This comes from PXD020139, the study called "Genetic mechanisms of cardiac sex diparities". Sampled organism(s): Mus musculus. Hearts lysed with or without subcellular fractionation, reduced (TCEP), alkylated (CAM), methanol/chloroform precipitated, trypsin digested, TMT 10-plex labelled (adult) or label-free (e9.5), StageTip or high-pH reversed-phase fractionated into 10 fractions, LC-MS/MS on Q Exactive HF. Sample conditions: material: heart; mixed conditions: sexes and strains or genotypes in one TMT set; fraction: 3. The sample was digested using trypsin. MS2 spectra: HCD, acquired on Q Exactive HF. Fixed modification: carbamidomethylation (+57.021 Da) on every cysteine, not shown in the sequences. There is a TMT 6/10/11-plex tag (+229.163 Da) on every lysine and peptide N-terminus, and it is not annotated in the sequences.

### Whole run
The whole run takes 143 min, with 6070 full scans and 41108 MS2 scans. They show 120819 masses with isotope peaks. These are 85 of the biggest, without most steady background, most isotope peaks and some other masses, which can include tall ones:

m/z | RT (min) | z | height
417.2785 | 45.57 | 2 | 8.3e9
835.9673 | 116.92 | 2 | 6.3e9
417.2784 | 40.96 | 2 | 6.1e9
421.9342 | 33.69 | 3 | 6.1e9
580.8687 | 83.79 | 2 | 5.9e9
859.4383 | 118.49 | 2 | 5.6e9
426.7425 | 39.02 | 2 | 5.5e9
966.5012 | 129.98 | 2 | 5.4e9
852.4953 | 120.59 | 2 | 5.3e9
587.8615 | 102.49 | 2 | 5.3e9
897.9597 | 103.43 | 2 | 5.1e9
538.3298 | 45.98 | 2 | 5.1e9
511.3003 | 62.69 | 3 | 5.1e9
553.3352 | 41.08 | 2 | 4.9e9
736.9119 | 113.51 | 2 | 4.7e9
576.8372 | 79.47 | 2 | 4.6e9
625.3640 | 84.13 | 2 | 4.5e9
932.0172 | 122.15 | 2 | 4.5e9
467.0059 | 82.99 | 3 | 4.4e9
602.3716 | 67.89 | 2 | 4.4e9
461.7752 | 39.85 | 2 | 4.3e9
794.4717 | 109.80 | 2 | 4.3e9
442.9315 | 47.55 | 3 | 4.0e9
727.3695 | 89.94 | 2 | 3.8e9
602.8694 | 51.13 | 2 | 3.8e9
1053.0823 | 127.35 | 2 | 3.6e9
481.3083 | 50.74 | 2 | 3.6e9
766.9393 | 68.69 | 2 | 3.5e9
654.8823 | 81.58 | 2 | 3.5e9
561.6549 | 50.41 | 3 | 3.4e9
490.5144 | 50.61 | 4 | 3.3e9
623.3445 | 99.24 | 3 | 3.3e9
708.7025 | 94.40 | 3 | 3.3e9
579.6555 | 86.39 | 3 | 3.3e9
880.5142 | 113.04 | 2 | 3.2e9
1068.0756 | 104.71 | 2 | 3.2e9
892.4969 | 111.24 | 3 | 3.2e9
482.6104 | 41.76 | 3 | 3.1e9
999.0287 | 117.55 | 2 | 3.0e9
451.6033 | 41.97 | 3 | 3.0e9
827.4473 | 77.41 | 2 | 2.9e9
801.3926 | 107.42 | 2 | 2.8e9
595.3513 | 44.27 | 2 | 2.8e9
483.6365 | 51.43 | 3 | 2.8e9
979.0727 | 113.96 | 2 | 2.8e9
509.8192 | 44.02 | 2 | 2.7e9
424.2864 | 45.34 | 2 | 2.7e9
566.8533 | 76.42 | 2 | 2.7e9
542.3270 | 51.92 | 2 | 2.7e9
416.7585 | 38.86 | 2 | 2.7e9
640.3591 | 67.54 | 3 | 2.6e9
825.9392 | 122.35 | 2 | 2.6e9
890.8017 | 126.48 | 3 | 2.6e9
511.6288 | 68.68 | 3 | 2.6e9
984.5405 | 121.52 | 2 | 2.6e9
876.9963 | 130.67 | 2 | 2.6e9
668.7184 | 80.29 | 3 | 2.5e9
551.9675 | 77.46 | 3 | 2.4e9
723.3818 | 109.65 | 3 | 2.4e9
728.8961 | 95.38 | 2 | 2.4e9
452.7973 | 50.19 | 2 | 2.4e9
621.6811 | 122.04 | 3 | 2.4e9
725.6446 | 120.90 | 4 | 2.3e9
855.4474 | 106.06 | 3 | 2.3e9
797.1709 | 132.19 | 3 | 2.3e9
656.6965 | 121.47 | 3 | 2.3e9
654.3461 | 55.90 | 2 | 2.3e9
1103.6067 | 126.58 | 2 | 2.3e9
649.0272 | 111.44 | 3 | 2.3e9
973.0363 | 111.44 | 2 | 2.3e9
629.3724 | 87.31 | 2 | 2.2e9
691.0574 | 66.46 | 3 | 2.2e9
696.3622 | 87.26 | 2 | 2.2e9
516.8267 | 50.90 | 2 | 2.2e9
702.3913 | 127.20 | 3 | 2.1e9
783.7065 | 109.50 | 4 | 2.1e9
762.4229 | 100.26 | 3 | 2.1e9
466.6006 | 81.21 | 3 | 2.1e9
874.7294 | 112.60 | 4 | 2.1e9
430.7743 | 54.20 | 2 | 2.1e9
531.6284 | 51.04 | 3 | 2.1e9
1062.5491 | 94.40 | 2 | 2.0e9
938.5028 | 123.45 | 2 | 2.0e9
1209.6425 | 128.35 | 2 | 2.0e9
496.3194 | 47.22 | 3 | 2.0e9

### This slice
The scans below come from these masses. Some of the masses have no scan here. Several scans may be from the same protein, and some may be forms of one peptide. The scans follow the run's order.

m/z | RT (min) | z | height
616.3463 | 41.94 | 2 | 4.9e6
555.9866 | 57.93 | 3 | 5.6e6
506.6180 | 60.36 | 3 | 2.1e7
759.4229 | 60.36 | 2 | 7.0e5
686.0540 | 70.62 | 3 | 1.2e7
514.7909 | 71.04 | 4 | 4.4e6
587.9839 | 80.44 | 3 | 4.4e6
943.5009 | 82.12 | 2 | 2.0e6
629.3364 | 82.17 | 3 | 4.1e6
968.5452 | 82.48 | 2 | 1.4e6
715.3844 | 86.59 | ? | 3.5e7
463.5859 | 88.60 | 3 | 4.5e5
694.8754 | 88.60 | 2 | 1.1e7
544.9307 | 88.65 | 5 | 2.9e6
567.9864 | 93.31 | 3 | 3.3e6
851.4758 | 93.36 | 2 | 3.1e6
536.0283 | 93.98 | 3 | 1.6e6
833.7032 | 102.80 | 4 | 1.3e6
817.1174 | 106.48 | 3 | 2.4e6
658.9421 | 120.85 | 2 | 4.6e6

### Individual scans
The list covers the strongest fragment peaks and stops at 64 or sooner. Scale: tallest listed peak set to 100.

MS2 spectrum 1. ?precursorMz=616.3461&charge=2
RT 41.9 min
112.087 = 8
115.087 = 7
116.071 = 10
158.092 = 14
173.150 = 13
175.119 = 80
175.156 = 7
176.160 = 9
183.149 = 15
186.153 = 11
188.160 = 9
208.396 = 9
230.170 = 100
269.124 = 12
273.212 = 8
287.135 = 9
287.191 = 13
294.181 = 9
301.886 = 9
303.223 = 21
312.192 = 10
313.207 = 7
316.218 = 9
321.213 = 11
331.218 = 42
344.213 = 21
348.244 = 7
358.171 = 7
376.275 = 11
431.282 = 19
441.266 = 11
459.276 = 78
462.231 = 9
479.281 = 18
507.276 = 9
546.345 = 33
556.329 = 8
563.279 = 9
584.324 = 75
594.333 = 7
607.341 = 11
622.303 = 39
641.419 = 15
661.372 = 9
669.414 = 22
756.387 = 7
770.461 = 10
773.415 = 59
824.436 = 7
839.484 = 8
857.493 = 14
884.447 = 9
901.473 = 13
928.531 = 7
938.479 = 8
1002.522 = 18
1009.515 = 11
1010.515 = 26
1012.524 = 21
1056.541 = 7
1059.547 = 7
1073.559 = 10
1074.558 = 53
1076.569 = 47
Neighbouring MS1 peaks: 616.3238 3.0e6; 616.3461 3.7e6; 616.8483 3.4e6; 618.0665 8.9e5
Annotated peaks: 112.087 [R-17 immonium]; 158.092 [y1-17]; 175.119 [y1]; 230.170 [tag ion]; 287.135 [y2-17]; 294.181 [PIT-18 internal]; 303.223 [a1]; 312.192 [PIT internal]; 331.218 [b1]; 358.171 [y3-17]; 431.282 [a2]; 441.266 [b2-18]; 459.276 [b2]; 462.231 [y4]; 556.329 [b3]; 563.279 [y5]; 607.341 [precursor-18^2+]; 641.419 [a4]; 669.414 [b4]; 756.387 [y7-17]; 770.461 [b5]; 773.415 [y7]; 839.484 [b6-18]; 857.493 [b6]; 884.447 [y8-17]; 901.473 [y8]; 928.531 [b7]
ID: TQPITSAER
Estimated confidence: 0.99
Alternative assignments: none
From: Supervillin (Svil, Q8K4L3)

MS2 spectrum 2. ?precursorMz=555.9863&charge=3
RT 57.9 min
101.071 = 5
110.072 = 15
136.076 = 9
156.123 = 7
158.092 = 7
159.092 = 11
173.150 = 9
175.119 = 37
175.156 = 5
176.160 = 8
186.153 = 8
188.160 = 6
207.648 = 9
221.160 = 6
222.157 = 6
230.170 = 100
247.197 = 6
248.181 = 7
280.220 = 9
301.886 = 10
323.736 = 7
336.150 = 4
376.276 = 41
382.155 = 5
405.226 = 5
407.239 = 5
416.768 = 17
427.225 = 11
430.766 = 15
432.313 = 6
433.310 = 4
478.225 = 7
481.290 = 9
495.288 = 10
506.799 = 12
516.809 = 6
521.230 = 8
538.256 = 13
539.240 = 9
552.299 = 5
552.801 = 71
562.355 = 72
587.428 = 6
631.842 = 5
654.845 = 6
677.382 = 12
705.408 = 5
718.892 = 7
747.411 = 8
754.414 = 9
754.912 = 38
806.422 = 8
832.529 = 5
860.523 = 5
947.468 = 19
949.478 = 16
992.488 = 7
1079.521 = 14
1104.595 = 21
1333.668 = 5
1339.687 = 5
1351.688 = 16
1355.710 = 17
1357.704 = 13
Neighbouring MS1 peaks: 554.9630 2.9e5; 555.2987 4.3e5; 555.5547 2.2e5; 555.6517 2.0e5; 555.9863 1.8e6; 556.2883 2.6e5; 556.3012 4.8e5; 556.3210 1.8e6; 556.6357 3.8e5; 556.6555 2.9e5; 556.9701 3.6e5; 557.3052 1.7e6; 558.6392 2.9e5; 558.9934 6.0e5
Annotated peaks: 159.092 [W immonium]; 230.170 [tag ion]; 376.276 [y1]; 430.766 [b4^2+]; 495.288 [b5^2+]; 552.801 [b6^2+]; 562.355 [y2]; 587.428 [b1]; 677.382 [y3]; 806.422 [y4]; 832.529 [a4]; 860.523 [b4]; 992.488 [y6]; 1079.521 [y7]; 1104.595 [b6]
ID: KSGEEDWK
Estimated confidence: 0.99
Alternative assignments: none
From: Supervillin (Svil, Q8K4L3)

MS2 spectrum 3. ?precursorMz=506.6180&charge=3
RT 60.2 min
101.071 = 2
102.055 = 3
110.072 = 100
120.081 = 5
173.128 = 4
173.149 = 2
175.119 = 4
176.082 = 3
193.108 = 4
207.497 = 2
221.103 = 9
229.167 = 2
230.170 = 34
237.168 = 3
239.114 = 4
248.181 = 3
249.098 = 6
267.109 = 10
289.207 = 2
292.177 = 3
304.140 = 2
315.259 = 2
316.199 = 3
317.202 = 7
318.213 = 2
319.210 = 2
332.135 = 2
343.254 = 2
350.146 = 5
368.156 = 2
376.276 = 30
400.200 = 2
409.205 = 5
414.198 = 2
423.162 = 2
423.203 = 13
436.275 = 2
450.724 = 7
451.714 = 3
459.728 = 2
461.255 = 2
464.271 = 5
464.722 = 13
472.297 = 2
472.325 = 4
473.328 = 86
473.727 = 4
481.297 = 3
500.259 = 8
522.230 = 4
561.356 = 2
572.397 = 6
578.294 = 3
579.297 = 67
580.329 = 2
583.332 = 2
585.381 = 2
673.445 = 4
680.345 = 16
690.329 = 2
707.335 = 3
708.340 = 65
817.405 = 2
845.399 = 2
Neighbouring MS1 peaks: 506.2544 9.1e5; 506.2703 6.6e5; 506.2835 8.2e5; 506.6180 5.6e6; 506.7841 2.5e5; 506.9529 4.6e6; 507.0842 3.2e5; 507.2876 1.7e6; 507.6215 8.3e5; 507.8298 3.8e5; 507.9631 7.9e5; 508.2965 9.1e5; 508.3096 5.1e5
Annotated peaks: 102.055 [E immonium]; 110.072 [H immonium]; 120.081 [F immonium]; 221.103 [HT-18 internal]; 230.170 [tag ion]; 237.168 [y2^2+]; 239.114 [HT internal]; 249.098 [EH-18 internal]; 267.109 [EH internal]; 289.207 [a1]; 317.202 [b1]; 350.146 [EHT-18 internal]; 368.156 [EHT internal]; 376.276 [y1]; 414.198 [b5-18^2+]; 423.203 [b5^2+]; 436.275 [a2]; 464.271 [b2]; 464.722 [b6-18^2+]; 473.328 [y2]; 473.727 [b6^2+]; 572.397 [y3]; 579.297 [b3]; 673.445 [y4]; 680.345 [a4]; 690.329 [b4-18]; 708.340 [b4]; 817.405 [a5]; 845.399 [b5]
ID: SFDEHTVPK
Estimated confidence: 0.99
Alternative assignments: none
From: Supervillin (Svil, Q8K4L3)

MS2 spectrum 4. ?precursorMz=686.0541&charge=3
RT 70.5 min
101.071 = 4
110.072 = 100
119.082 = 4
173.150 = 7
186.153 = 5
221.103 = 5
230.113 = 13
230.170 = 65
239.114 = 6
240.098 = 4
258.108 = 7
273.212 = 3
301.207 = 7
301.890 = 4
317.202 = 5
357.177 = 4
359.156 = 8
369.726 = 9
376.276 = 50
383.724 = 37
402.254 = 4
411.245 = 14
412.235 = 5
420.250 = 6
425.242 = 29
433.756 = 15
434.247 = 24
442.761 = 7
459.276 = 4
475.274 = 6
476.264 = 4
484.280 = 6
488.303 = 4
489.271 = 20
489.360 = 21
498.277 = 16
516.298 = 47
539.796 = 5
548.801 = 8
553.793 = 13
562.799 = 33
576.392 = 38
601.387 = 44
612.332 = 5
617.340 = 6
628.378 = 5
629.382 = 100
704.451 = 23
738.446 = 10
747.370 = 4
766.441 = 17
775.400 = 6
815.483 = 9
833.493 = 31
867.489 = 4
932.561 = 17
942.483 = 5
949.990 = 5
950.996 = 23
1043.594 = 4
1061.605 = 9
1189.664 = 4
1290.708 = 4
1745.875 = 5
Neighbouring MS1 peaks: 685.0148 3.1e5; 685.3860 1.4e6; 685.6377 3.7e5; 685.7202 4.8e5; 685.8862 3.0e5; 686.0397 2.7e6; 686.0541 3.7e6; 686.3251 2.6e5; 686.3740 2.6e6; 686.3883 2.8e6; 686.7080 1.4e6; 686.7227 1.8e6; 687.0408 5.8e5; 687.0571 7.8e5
Annotated peaks: 101.071 [Q immonium]; 110.072 [H immonium]; 221.103 [HT-18 internal]; 230.113 [TQ internal]; 230.170 [tag ion]; 239.114 [HT internal]; 240.098 [QE-18 internal]; 258.108 [QE internal]; 273.212 [a1]; 301.207 [b1]; 357.177 [QEV internal]; 359.156 [TQE internal]; 376.276 [y1]; 383.724 [b6^2+]; 402.254 [b2]; 425.242 [b7-18^2+]; 434.247 [b7^2+]; 459.276 [b3]; 488.303 [a4]; 489.271 [b8-18^2+]; 489.360 [y2]; 498.277 [b8^2+]; 516.298 [b4]; 553.793 [b9-18^2+]; 562.799 [b9^2+]; 576.392 [y3]; 601.387 [a5]; 612.332 [b10^2+]; 629.382 [b5]; 704.451 [y4]; 738.446 [a6]; 766.441 [b6]; 775.400 [b13-18^2+]; 815.483 [y5-18]; 833.493 [y5]; 867.489 [b7]; 932.561 [y6]; 1043.594 [y7-18]; 1061.605 [y7]; 1189.664 [y8]; 1290.708 [y9]
ID: ATGGLHTQEVEQSLK
Estimated confidence: 0.99
Alternative assignments: none
From: Supervillin (Svil, Q8K4L3)

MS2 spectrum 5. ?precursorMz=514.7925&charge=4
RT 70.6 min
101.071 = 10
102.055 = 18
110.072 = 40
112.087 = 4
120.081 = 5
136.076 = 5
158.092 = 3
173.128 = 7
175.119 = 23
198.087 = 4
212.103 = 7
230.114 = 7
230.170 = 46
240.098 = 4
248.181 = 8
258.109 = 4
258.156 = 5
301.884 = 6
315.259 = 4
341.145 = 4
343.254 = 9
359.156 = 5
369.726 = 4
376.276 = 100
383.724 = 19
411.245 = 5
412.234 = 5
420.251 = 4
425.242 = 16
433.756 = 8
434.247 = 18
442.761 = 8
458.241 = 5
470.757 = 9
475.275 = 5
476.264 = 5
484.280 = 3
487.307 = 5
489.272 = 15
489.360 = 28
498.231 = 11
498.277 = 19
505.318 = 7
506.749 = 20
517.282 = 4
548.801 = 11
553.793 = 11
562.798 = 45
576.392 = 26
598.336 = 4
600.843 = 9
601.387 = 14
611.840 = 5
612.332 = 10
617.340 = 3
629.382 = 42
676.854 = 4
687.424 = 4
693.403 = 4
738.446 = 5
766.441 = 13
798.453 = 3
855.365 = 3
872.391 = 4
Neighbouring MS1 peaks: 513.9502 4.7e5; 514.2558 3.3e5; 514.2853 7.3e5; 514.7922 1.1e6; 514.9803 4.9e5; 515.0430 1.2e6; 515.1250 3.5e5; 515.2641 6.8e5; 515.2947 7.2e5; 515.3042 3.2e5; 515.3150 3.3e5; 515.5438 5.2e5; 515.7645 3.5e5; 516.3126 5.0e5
Same neutral mass as scan 4, at another charge and at about the same time. Recurring here: scan 4's b6^2+, b7^2+, b8^2+, b9^2+, b10^2+, y1, y2 and y3.
Annotated peaks: 101.071 [Q immonium]; 102.055 [E immonium]; 110.072 [H immonium]; 212.103 [TQ-18 internal]; 230.114 [TQ internal]; 230.170 [tag ion]; 240.098 [QE-18 internal]; 258.109 [QE internal]; 341.145 [TQE-18 internal]; 359.156 [TQE internal]; 376.276 [y1]; 383.724 [b6^2+]; 425.242 [b7-18^2+]; 434.247 [b7^2+]; 489.272 [b8-18^2+]; 489.360 [y2]; 498.277 [b8^2+]; 553.793 [b9-18^2+]; 562.798 [b9^2+]; 576.392 [y3]; 601.387 [a5]; 612.332 [b10^2+]; 629.382 [b5]; 676.854 [b11^2+]; 687.424 [y4-17]; 738.446 [a6]; 766.441 [b6]
ID: ATGGLHTQEVEQSLK
Estimated confidence: 0.99
Alternative assignments: none
From: Supervillin (Svil, Q8K4L3)

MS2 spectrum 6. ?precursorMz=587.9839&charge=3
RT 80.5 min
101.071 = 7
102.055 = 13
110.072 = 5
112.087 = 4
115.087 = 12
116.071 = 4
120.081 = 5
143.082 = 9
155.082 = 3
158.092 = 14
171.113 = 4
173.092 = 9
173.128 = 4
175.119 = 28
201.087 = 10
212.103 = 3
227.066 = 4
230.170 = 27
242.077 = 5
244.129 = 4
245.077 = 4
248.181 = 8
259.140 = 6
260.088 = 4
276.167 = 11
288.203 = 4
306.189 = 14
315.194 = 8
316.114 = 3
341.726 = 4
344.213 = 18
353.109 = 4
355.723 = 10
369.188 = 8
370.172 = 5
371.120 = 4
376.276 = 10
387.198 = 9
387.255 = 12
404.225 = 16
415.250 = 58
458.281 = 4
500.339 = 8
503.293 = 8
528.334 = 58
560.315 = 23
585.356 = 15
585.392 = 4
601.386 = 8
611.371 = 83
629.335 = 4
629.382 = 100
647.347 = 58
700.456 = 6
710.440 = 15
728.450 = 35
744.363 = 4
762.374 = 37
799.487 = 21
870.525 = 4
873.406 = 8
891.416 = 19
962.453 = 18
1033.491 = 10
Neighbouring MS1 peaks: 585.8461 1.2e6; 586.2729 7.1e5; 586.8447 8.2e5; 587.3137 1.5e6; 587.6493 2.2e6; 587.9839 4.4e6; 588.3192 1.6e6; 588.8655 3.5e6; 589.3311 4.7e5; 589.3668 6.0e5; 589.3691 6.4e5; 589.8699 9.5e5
Annotated peaks: 101.071 [Q immonium]; 102.055 [E immonium]; 112.087 [R-17 immonium]; 115.087 [AA-28 internal]; 143.082 [AA internal]; 158.092 [y1-17]; 171.113 [VA internal]; 173.092 [AE-28 internal]; 175.119 [y1]; 201.087 [AE internal]; 227.066 [ED-18 internal]; 230.170 [tag ion]; 242.077 [DSG-18 internal]; 244.129 [SGV internal]; 245.077 [ED internal]; 259.140 [y2-17]; 260.088 [DSG internal]; 276.167 [y2]; 316.114 [AED internal]; 344.213 [b1]; 387.198 [y3-17]; 387.255 [a2]; 404.225 [y3]; 415.250 [b2]; 500.339 [a3]; 503.293 [y4]; 528.334 [b3]; 560.315 [y5]; 601.386 [a4]; 611.371 [b4-18]; 629.335 [y6-18]; 629.382 [b4]; 647.347 [y6]; 700.456 [a5]; 710.440 [b5-18]; 728.450 [b5]; 744.363 [y7-18]; 762.374 [y7]; 799.487 [b6]; 870.525 [b7]; 873.406 [y8-18]; 891.416 [y8]; 962.453 [y9]; 1033.491 [y10]
ID: NALTVAAEDSGVQTR selected as M+1
Estimated confidence: 0.99
Alternative assignments: none
From: Supervillin (Svil, Q8K4L3)

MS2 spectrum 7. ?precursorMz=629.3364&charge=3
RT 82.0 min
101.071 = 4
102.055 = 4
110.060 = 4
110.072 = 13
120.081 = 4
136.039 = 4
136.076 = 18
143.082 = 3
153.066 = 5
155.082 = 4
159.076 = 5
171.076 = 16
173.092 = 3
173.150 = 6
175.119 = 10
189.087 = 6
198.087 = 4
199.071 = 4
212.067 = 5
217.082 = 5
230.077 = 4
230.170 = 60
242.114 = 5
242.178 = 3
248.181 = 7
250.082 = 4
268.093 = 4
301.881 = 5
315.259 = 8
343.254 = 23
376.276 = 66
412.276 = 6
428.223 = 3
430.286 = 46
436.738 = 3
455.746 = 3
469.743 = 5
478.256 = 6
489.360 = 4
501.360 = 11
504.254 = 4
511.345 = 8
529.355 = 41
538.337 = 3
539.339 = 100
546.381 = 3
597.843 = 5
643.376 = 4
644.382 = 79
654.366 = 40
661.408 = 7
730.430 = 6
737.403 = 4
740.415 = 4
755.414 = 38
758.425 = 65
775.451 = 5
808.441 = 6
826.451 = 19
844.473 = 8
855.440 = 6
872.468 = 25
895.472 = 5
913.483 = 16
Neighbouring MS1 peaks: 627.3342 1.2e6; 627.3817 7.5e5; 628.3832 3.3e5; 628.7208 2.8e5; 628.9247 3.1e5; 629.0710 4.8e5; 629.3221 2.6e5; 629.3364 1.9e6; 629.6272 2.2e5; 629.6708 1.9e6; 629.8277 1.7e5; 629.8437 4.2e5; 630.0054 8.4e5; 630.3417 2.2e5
Annotated peaks: 136.076 [Y immonium]; 155.082 [AT-18 internal]; 159.076 [SA internal]; 171.076 [TS-18 internal]; 173.092 [AT internal]; 189.087 [TS internal]; 199.071 [TD-18 internal]; 217.082 [TD internal]; 230.077 [DN internal]; 230.170 [tag ion]; 315.259 [a1]; 343.254 [b1]; 376.276 [y1]; 412.276 [b2-18]; 430.286 [b2]; 501.360 [a3]; 511.345 [b3-18]; 529.355 [b3]; 539.339 [y2]; 644.382 [b4]; 654.366 [y3]; 730.430 [a5]; 737.403 [y4-18]; 740.415 [b5-18]; 755.414 [y4]; 758.425 [b5]; 808.441 [y5-18]; 826.451 [y5]; 844.473 [a6]; 855.440 [b6-17]; 872.468 [b6]; 895.472 [y6-18]; 913.483 [y6]
ID: LSVDNNTSATDYK
Estimated confidence: 0.99
Alternative assignments: none
From: Supervillin (Svil, Q8K4L3)

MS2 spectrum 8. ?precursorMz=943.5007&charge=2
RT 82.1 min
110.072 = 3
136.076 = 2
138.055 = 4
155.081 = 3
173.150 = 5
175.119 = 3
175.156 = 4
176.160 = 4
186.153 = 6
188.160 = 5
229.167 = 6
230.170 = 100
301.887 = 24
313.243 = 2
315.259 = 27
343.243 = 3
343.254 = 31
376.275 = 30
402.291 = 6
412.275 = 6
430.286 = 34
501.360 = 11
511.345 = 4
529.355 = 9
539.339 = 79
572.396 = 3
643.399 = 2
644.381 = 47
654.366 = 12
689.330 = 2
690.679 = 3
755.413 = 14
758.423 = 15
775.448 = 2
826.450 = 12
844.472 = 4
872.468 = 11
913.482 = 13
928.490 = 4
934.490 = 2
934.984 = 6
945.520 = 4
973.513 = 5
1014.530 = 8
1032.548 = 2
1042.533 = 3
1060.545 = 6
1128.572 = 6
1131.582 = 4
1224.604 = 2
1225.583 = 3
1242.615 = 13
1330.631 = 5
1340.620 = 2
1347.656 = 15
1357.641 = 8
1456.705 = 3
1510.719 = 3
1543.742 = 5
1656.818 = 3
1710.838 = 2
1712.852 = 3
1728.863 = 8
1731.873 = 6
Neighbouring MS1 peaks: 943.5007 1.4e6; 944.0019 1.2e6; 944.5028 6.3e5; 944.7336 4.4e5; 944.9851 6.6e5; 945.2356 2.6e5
Same neutral mass as scan 7, at another charge and at about the same time. Recurring here: scan 7's b5, b6, y1, y2, y3, y4, y5 and y6.
Annotated peaks: 136.076 [Y immonium]; 230.170 [tag ion]; 315.259 [a1]; 343.254 [b1]; 376.275 [y1]; 402.291 [a2]; 412.275 [b2-18]; 430.286 [b2]; 501.360 [a3]; 511.345 [b3-18]; 529.355 [b3]; 539.339 [y2]; 644.381 [b4]; 654.366 [y3]; 755.413 [y4]; 758.423 [b5]; 826.450 [y5]; 844.472 [a6]; 872.468 [b6]; 913.482 [y6]; 934.490 [precursor-18^2+]; 934.984 [precursor-17^2+]; 945.520 [a7]; 973.513 [b7]; 1014.530 [y7]; 1032.548 [a8]; 1042.533 [b8-18]; 1060.545 [b8]; 1128.572 [y8]; 1131.582 [b9]; 1224.604 [y9-18]; 1225.583 [y9-17]; 1242.615 [y9]; 1330.631 [b11-17]; 1340.620 [y10-17]; 1347.656 [b11]; 1357.641 [y10]; 1456.705 [y11]; 1510.719 [b12]; 1543.742 [y12]
ID: LSVDNNTSATDYK
Estimated confidence: 0.99
Alternative assignments: none
From: Supervillin (Svil, Q8K4L3)

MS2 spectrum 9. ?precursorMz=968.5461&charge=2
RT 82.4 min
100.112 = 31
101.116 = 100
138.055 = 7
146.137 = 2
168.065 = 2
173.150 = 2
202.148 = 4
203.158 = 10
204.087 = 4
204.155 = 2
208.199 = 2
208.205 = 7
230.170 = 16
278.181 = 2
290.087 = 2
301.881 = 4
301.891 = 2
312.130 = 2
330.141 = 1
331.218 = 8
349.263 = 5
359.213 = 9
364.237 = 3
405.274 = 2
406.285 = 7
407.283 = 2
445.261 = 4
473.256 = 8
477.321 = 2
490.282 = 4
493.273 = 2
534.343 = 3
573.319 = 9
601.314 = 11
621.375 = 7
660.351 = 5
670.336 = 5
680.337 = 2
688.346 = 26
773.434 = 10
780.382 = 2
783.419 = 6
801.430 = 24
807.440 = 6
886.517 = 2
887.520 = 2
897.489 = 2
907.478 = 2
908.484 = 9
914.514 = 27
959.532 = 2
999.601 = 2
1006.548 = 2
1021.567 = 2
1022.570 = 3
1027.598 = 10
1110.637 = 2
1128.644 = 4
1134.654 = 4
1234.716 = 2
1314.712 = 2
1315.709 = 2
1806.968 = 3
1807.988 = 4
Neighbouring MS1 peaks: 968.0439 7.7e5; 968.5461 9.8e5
Annotated peaks: no ion series assigned
ID: not identified

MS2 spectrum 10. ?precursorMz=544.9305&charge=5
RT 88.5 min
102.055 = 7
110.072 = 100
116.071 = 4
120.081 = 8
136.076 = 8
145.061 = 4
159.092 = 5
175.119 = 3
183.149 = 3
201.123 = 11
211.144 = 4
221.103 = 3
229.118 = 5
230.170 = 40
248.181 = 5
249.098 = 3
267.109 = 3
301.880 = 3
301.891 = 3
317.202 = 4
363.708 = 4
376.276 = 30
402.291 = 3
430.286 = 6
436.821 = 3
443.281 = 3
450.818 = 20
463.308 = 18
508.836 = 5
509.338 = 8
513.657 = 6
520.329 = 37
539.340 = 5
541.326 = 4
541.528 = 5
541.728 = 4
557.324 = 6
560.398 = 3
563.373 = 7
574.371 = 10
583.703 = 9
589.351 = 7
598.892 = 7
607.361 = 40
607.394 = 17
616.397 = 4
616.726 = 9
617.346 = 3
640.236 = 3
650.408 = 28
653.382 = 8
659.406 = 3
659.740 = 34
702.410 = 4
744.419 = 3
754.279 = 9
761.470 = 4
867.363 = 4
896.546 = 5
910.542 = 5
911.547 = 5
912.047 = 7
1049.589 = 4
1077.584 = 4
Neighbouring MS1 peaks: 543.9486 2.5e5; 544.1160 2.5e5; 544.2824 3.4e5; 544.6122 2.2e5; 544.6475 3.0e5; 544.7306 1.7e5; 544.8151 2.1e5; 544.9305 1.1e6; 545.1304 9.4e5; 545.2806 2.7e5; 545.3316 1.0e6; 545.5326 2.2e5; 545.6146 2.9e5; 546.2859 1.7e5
Annotated peaks: 102.055 [E immonium]; 110.072 [H immonium]; 145.061 [SG internal]; 159.092 [W immonium]; 183.149 [PL-28 internal]; 201.123 [VE-28 internal]; 211.144 [PL internal]; 229.118 [VE internal]; 230.170 [tag ion]; 249.098 [EH-18 internal]; 267.109 [EH internal]; 317.202 [b1]; 363.708 [y5-18^2+]; 376.276 [y1]; 402.291 [a2]; 430.286 [b2]; 450.818 [b4^2+]; 463.308 [y2]; 513.657 [b9^3+]; 520.329 [y3]; 541.326 [precursor-18^5+]; 541.528 [precursor-17^5+]; 541.728 [precursor-17^5+ M+1]; 563.373 [b6^2+]; 583.703 [b11^3+]; 589.351 [y4-18]; 598.892 [b7^2+]; 607.361 [y4]; 616.726 [b12^3+]; 659.740 [b13^3+]; 744.419 [y5]; 761.470 [b9-17^2+]
ID: SILKPQAWRPLVEHSGSK
Estimated confidence: 0.99
Alternative assignments: none
From: Supervillin (Svil, Q8K4L3)

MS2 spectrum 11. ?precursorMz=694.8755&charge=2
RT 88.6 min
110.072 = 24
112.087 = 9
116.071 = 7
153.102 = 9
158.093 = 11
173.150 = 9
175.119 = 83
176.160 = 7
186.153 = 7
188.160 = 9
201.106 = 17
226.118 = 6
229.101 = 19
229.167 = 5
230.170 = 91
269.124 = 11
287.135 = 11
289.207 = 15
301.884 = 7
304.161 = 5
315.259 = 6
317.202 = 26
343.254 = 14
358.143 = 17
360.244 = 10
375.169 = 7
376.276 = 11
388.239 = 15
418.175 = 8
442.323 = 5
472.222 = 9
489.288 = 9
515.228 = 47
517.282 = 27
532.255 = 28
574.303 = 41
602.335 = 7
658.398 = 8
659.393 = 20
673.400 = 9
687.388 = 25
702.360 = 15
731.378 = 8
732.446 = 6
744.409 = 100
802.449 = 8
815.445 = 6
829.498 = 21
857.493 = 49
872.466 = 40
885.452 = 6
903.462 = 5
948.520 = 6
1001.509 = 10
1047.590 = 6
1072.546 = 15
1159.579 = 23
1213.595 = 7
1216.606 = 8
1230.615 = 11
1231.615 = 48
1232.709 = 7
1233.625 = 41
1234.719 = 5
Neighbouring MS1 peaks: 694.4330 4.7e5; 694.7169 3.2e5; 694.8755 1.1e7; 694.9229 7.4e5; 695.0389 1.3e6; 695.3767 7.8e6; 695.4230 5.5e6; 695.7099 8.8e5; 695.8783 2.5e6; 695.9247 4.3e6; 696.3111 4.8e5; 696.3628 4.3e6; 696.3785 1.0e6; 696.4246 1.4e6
Annotated peaks: 112.087 [R-17 immonium]; 158.093 [y1-17]; 175.119 [y1]; 201.106 [PM-28 internal]; 229.101 [PM internal]; 230.170 [tag ion]; 287.135 [y2-17]; 289.207 [a1]; 304.161 [y2]; 317.202 [b1]; 358.143 [PME internal]; 360.244 [a2]; 388.239 [b2]; 418.175 [y3-17]; 489.288 [a3]; 515.228 [y4-17]; 517.282 [b3]; 532.255 [y4]; 574.303 [b4]; 659.393 [a5]; 687.388 [b5]; 702.360 [y6]; 744.409 [b6]; 815.445 [y7]; 829.498 [a7]; 857.493 [b7]; 872.466 [y8]; 1001.509 [y9]; 1072.546 [y10]
ID: SAEGIGLPMER
Estimated confidence: 0.99
Alternative assignments: none
From: Supervillin (Svil, Q8K4L3)
Another precursor seems to contribute: LVSELNEK (2+), giving 376.276 [y1]; 442.323 [b2]; 658.398 [b4]; 732.446 [y4]; 948.520 [y6]; 1047.590 [y7]

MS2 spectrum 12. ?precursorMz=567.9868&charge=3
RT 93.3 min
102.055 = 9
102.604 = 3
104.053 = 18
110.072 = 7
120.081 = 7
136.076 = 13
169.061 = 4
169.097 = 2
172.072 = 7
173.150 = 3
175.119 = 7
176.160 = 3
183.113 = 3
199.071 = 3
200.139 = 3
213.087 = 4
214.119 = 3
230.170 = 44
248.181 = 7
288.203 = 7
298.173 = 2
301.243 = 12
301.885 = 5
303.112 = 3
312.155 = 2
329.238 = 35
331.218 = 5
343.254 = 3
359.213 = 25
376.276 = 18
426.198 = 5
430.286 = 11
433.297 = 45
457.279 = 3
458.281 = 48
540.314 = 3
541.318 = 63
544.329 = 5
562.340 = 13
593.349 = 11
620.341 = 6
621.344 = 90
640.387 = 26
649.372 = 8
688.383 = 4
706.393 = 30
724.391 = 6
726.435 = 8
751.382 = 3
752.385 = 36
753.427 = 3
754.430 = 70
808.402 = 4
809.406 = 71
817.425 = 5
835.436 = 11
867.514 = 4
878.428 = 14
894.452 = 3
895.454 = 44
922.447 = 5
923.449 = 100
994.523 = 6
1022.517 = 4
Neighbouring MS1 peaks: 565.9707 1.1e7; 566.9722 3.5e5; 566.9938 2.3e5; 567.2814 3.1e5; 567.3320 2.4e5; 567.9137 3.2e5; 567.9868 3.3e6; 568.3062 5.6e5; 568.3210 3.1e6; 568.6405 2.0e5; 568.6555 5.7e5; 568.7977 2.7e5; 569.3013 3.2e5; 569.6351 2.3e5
Annotated peaks: 102.055 [E immonium]; 230.170 [tag ion]; 301.243 [a1]; 312.155 [PDV internal]; 329.238 [b1]; 376.276 [y1]; 426.198 [PDVN internal]; 433.297 [y2]; 541.318 [b3]; 544.329 [y3-18]; 562.340 [y3]; 640.387 [b4]; 649.372 [y4]; 688.383 [y5-18]; 706.393 [y5]; 726.435 [a5]; 754.430 [b5]; 817.425 [y6-18]; 835.436 [y6]; 867.514 [b6]
ID: VPDVNIEGSEGK
Estimated confidence: 0.75
Alternative assignments: none

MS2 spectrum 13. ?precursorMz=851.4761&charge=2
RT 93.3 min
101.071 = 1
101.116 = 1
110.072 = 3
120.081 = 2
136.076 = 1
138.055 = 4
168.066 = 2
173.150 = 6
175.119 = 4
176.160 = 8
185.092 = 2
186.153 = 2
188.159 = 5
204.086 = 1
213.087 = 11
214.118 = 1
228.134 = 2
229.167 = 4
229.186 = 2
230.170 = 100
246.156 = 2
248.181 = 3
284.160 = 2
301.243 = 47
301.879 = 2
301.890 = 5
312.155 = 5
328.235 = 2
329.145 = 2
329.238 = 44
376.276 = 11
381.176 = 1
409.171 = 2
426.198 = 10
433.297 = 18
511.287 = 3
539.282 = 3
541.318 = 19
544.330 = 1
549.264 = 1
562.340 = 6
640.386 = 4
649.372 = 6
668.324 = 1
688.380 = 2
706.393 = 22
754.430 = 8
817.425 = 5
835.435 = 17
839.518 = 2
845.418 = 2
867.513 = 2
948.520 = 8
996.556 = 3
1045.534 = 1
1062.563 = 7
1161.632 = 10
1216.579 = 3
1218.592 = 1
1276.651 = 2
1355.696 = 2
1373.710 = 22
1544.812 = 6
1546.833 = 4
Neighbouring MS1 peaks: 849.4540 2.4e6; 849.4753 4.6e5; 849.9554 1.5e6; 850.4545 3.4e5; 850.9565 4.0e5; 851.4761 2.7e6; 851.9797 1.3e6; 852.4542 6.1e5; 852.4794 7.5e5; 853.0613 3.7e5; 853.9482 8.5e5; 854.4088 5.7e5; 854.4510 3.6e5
Annotated peaks: 185.092 [PD-28 internal]; 213.087 [PD internal]; 214.118 [VN internal]; 228.134 [NI internal]; 230.170 [tag ion]; 301.243 [a1]; 312.155 [PDV internal]; 329.145 [DVN internal]; 329.238 [b1]; 376.276 [y1]; 426.198 [PDVN internal]; 433.297 [y2]; 539.282 [PDVNI internal]; 541.318 [b3]; 544.330 [y3-18]; 562.340 [y3]; 640.386 [b4]; 649.372 [y4]; 668.324 [PDVNIE internal]; 688.380 [y5-18]; 706.393 [y5]; 754.430 [b5]; 817.425 [y6-18]; 835.435 [y6]; 839.518 [a6]; 867.513 [b6]; 948.520 [y7]; 996.556 [b7]; 1045.534 [y8-17]; 1062.563 [y8]; 1161.632 [y9]; 1276.651 [y10]; 1355.696 [y11-18]; 1373.710 [y11]
ID: VPDVNIEGSEGK
Estimated confidence: 0.75
Alternative assignments: none

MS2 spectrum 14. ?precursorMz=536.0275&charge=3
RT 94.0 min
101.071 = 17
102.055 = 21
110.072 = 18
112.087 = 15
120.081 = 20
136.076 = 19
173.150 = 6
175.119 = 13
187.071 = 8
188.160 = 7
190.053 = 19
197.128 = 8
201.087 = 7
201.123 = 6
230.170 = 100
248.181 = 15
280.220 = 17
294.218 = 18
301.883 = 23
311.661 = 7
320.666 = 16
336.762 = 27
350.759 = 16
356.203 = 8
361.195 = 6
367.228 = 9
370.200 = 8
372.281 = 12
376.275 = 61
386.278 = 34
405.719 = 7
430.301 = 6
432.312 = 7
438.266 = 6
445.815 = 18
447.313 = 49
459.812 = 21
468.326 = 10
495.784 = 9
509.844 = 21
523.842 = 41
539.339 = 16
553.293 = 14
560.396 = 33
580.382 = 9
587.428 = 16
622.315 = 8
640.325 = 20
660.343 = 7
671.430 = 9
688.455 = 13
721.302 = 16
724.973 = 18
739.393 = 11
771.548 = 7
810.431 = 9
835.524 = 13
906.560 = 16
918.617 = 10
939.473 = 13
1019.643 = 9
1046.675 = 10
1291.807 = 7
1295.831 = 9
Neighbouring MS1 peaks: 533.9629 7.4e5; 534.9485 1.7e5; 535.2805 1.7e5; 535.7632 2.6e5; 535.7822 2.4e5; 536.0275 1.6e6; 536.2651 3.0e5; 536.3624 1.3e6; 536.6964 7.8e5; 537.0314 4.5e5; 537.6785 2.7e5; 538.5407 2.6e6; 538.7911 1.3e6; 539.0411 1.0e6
Annotated peaks: 101.071 [Q immonium]; 120.081 [F immonium]; 230.170 [tag ion]; 294.218 [b1^2+]; 350.759 [b2^2+]; 376.275 [y1]; 386.278 [b3^2+]; 447.313 [y2]; 459.812 [b4^2+]; 523.842 [b5^2+]; 560.396 [y3]; 580.382 [b6^2+]; 587.428 [b1]; 671.430 [y4-17]; 688.455 [y4]; 771.548 [b3]; 835.524 [y5]; 906.560 [y6]; 918.617 [b4]; 1019.643 [y7]; 1046.675 [b5]
ID: KIAFQLAK
Estimated confidence: 0.99
Alternative assignments: none
From: Supervillin (Svil, Q8K4L3)

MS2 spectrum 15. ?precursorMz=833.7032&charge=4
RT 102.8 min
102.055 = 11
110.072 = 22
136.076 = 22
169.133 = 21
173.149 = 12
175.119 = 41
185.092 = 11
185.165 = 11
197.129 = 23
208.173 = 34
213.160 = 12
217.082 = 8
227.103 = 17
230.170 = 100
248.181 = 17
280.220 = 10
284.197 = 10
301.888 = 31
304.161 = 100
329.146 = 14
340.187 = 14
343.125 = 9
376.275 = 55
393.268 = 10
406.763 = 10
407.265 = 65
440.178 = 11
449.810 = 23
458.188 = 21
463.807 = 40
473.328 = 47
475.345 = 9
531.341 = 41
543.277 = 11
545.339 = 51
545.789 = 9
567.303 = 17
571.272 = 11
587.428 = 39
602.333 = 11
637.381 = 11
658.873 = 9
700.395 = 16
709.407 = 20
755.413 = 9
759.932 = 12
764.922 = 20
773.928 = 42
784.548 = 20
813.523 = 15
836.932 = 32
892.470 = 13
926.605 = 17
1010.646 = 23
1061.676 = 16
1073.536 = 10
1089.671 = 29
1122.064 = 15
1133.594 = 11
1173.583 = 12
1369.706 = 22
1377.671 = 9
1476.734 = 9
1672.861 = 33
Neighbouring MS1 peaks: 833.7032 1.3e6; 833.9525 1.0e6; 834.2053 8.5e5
Annotated peaks: 102.055 [E immonium]; 136.076 [Y immonium]; 169.133 [PV-28 internal]; 175.119 [y1]; 185.092 [PS internal]; 197.129 [PV internal]; 217.082 [SE internal]; 227.103 [PE internal]; 230.170 [tag ion]; 304.161 [y2]; 329.146 [PSGS internal]; 340.187 [PEL internal]; 407.265 [b3^2+]; 458.188 [PSGSE internal]; 463.807 [b4^2+]; 545.339 [b5^2+]; 567.303 [y7^2+]; 571.272 [PSGSEI internal]; 587.428 [b1]; 637.381 [b7^2+]; 700.395 [b9-18^2+]; 709.407 [b9^2+]; 764.922 [b10-18^2+]; 773.928 [b10^2+]; 813.523 [b3]; 836.932 [y12^2+]; 926.605 [b4]; 1061.676 [a5]; 1073.536 [y17^2+]; 1089.671 [b5]; 1122.064 [y18^2+]; 1133.594 [y7]; 1377.671 [y9]; 1476.734 [y10]; 1672.861 [y12]
ID: KPELYPSGSEIPVVEDEEKVDER
Estimated confidence: 0.99
Alternative assignments: none
From: a variant or close relative of Supervillin (Svil, Q8K4L3)

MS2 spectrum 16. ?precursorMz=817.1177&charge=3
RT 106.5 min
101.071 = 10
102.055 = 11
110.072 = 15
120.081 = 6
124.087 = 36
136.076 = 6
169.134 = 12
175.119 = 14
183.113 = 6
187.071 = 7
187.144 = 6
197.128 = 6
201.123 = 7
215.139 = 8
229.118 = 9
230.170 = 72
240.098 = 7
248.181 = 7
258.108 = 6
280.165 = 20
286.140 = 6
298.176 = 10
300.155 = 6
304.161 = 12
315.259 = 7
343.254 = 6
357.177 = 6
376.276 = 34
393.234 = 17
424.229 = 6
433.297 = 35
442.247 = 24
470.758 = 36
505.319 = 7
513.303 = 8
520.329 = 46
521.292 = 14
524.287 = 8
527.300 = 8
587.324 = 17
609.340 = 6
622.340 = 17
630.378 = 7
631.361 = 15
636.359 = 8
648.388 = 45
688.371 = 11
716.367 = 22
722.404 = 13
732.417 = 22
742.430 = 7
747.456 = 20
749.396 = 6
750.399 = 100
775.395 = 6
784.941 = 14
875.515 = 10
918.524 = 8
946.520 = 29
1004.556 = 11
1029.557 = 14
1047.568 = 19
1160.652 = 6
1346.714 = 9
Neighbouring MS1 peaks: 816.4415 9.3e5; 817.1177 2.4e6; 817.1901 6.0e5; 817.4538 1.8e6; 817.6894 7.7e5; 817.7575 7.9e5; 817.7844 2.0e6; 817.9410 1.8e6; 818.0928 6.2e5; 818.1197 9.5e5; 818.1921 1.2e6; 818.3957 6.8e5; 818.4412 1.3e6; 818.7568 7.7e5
Annotated peaks: 101.071 [Q immonium]; 102.055 [E immonium]; 136.076 [Y immonium]; 169.134 [PV-28 internal]; 183.113 [VT-18 internal]; 187.071 [GE internal]; 187.144 [TL-28 internal]; 197.128 [PV internal]; 201.123 [VT internal]; 215.139 [TL internal]; 229.118 [EV internal]; 230.170 [tag ion]; 240.098 [EQ-18 internal]; 258.108 [EQ internal]; 280.165 [PVT-18 internal]; 286.140 [GEV internal]; 298.176 [PVT internal]; 300.155 [LGE internal]; 357.177 [VEQ internal]; 376.276 [y1]; 393.234 [b1]; 433.297 [y2]; 520.329 [y3]; 521.292 [b2]; 622.340 [b3]; 630.378 [y4-18]; 631.361 [y4-17]; 648.388 [y4]; 722.404 [a4]; 747.456 [y5]; 750.399 [b4]; 875.515 [y6]; 918.524 [a6]; 946.520 [b6]; 1004.556 [y7]; 1029.557 [b7-18]; 1047.568 [b7]; 1160.652 [b8]; 1346.714 [b10]
ID: YQTQPVTLGEVEQVQSGK
Estimated confidence: 0.99
Alternative assignments: none
From: Supervillin (Svil, Q8K4L3)

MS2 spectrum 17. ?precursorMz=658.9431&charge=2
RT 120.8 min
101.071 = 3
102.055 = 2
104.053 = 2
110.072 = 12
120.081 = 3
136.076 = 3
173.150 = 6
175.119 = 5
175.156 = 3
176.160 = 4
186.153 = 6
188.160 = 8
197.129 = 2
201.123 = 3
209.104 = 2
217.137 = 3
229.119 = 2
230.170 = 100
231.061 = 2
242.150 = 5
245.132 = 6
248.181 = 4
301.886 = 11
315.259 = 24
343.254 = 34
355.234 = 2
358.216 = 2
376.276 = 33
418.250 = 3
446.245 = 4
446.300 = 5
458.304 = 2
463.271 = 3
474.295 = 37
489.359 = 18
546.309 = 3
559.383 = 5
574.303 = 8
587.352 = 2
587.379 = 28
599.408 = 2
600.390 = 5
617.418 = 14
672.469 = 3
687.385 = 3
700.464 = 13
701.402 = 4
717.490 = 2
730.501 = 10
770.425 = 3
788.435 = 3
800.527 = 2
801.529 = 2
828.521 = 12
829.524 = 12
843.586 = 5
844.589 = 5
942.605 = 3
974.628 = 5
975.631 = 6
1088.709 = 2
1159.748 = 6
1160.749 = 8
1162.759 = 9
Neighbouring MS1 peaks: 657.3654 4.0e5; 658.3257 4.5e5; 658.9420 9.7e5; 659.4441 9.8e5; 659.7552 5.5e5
Annotated peaks: 101.071 [Q immonium]; 104.053 [M immonium]; 217.137 [ML-28 internal]; 230.170 [tag ion]; 242.150 [LQ internal]; 245.132 [ML internal]; 315.259 [a1]; 343.254 [b1]; 355.234 [LLQ internal]; 358.216 [MLL internal]; 376.276 [y1]; 446.300 [a2]; 474.295 [b2]; 489.359 [y2]; 559.383 [a3]; 587.379 [b3]; 599.408 [y3-18]; 600.390 [y3-17]; 617.418 [y3]; 672.469 [a4]; 700.464 [b4]; 730.501 [y4]; 800.527 [a5]; 801.529 [a5 M+1]; 828.521 [b5]; 829.524 [b5 M+1]; 843.586 [y5]; 974.628 [y6]; 975.631 [y6 M+1]
ID: LMLLQIK
Estimated confidence: 0.99
Alternative assignments: none
From: Supervillin (Svil, Q8K4L3)

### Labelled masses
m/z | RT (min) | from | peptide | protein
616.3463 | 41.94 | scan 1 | TQPITSAER | Svil
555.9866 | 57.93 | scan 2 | KSGEEDWK | Svil
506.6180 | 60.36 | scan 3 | SFDEHTVPK | Svil
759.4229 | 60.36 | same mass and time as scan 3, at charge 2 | SFDEHTVPK | Svil
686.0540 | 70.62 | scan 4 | ATGGLHTQEVEQSLK | Svil
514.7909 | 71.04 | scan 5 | ATGGLHTQEVEQSLK | Svil
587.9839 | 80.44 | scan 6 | NALTVAAEDSGVQTR selected as M+1 | Svil
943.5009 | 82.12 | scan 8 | LSVDNNTSATDYK | Svil
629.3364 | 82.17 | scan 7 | LSVDNNTSATDYK | Svil
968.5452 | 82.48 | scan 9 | unassigned | -
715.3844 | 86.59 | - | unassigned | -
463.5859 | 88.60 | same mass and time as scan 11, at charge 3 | SAEGIGLPMER | Svil
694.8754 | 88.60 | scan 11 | SAEGIGLPMER | Svil
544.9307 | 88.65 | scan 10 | SILKPQAWRPLVEHSGSK | Svil
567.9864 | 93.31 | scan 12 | VPDVNIEGSEGK (uncertain) | -
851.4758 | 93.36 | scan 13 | VPDVNIEGSEGK (uncertain) | -
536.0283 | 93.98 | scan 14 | KIAFQLAK | Svil
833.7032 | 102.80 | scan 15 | KPELYPSGSEIPVVEDEEKVDER | a variant or close relative of Svil
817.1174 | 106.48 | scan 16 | YQTQPVTLGEVEQVQSGK | Svil
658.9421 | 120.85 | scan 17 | LMLLQIK | Svil

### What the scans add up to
- Scans 1, 2, 3, 4, 5, 6, 7, 8, 10, 11, 14, 15, 16 and 17: 12 peptides of Supervillin (Svil, Q8K4L3) or of its close relatives.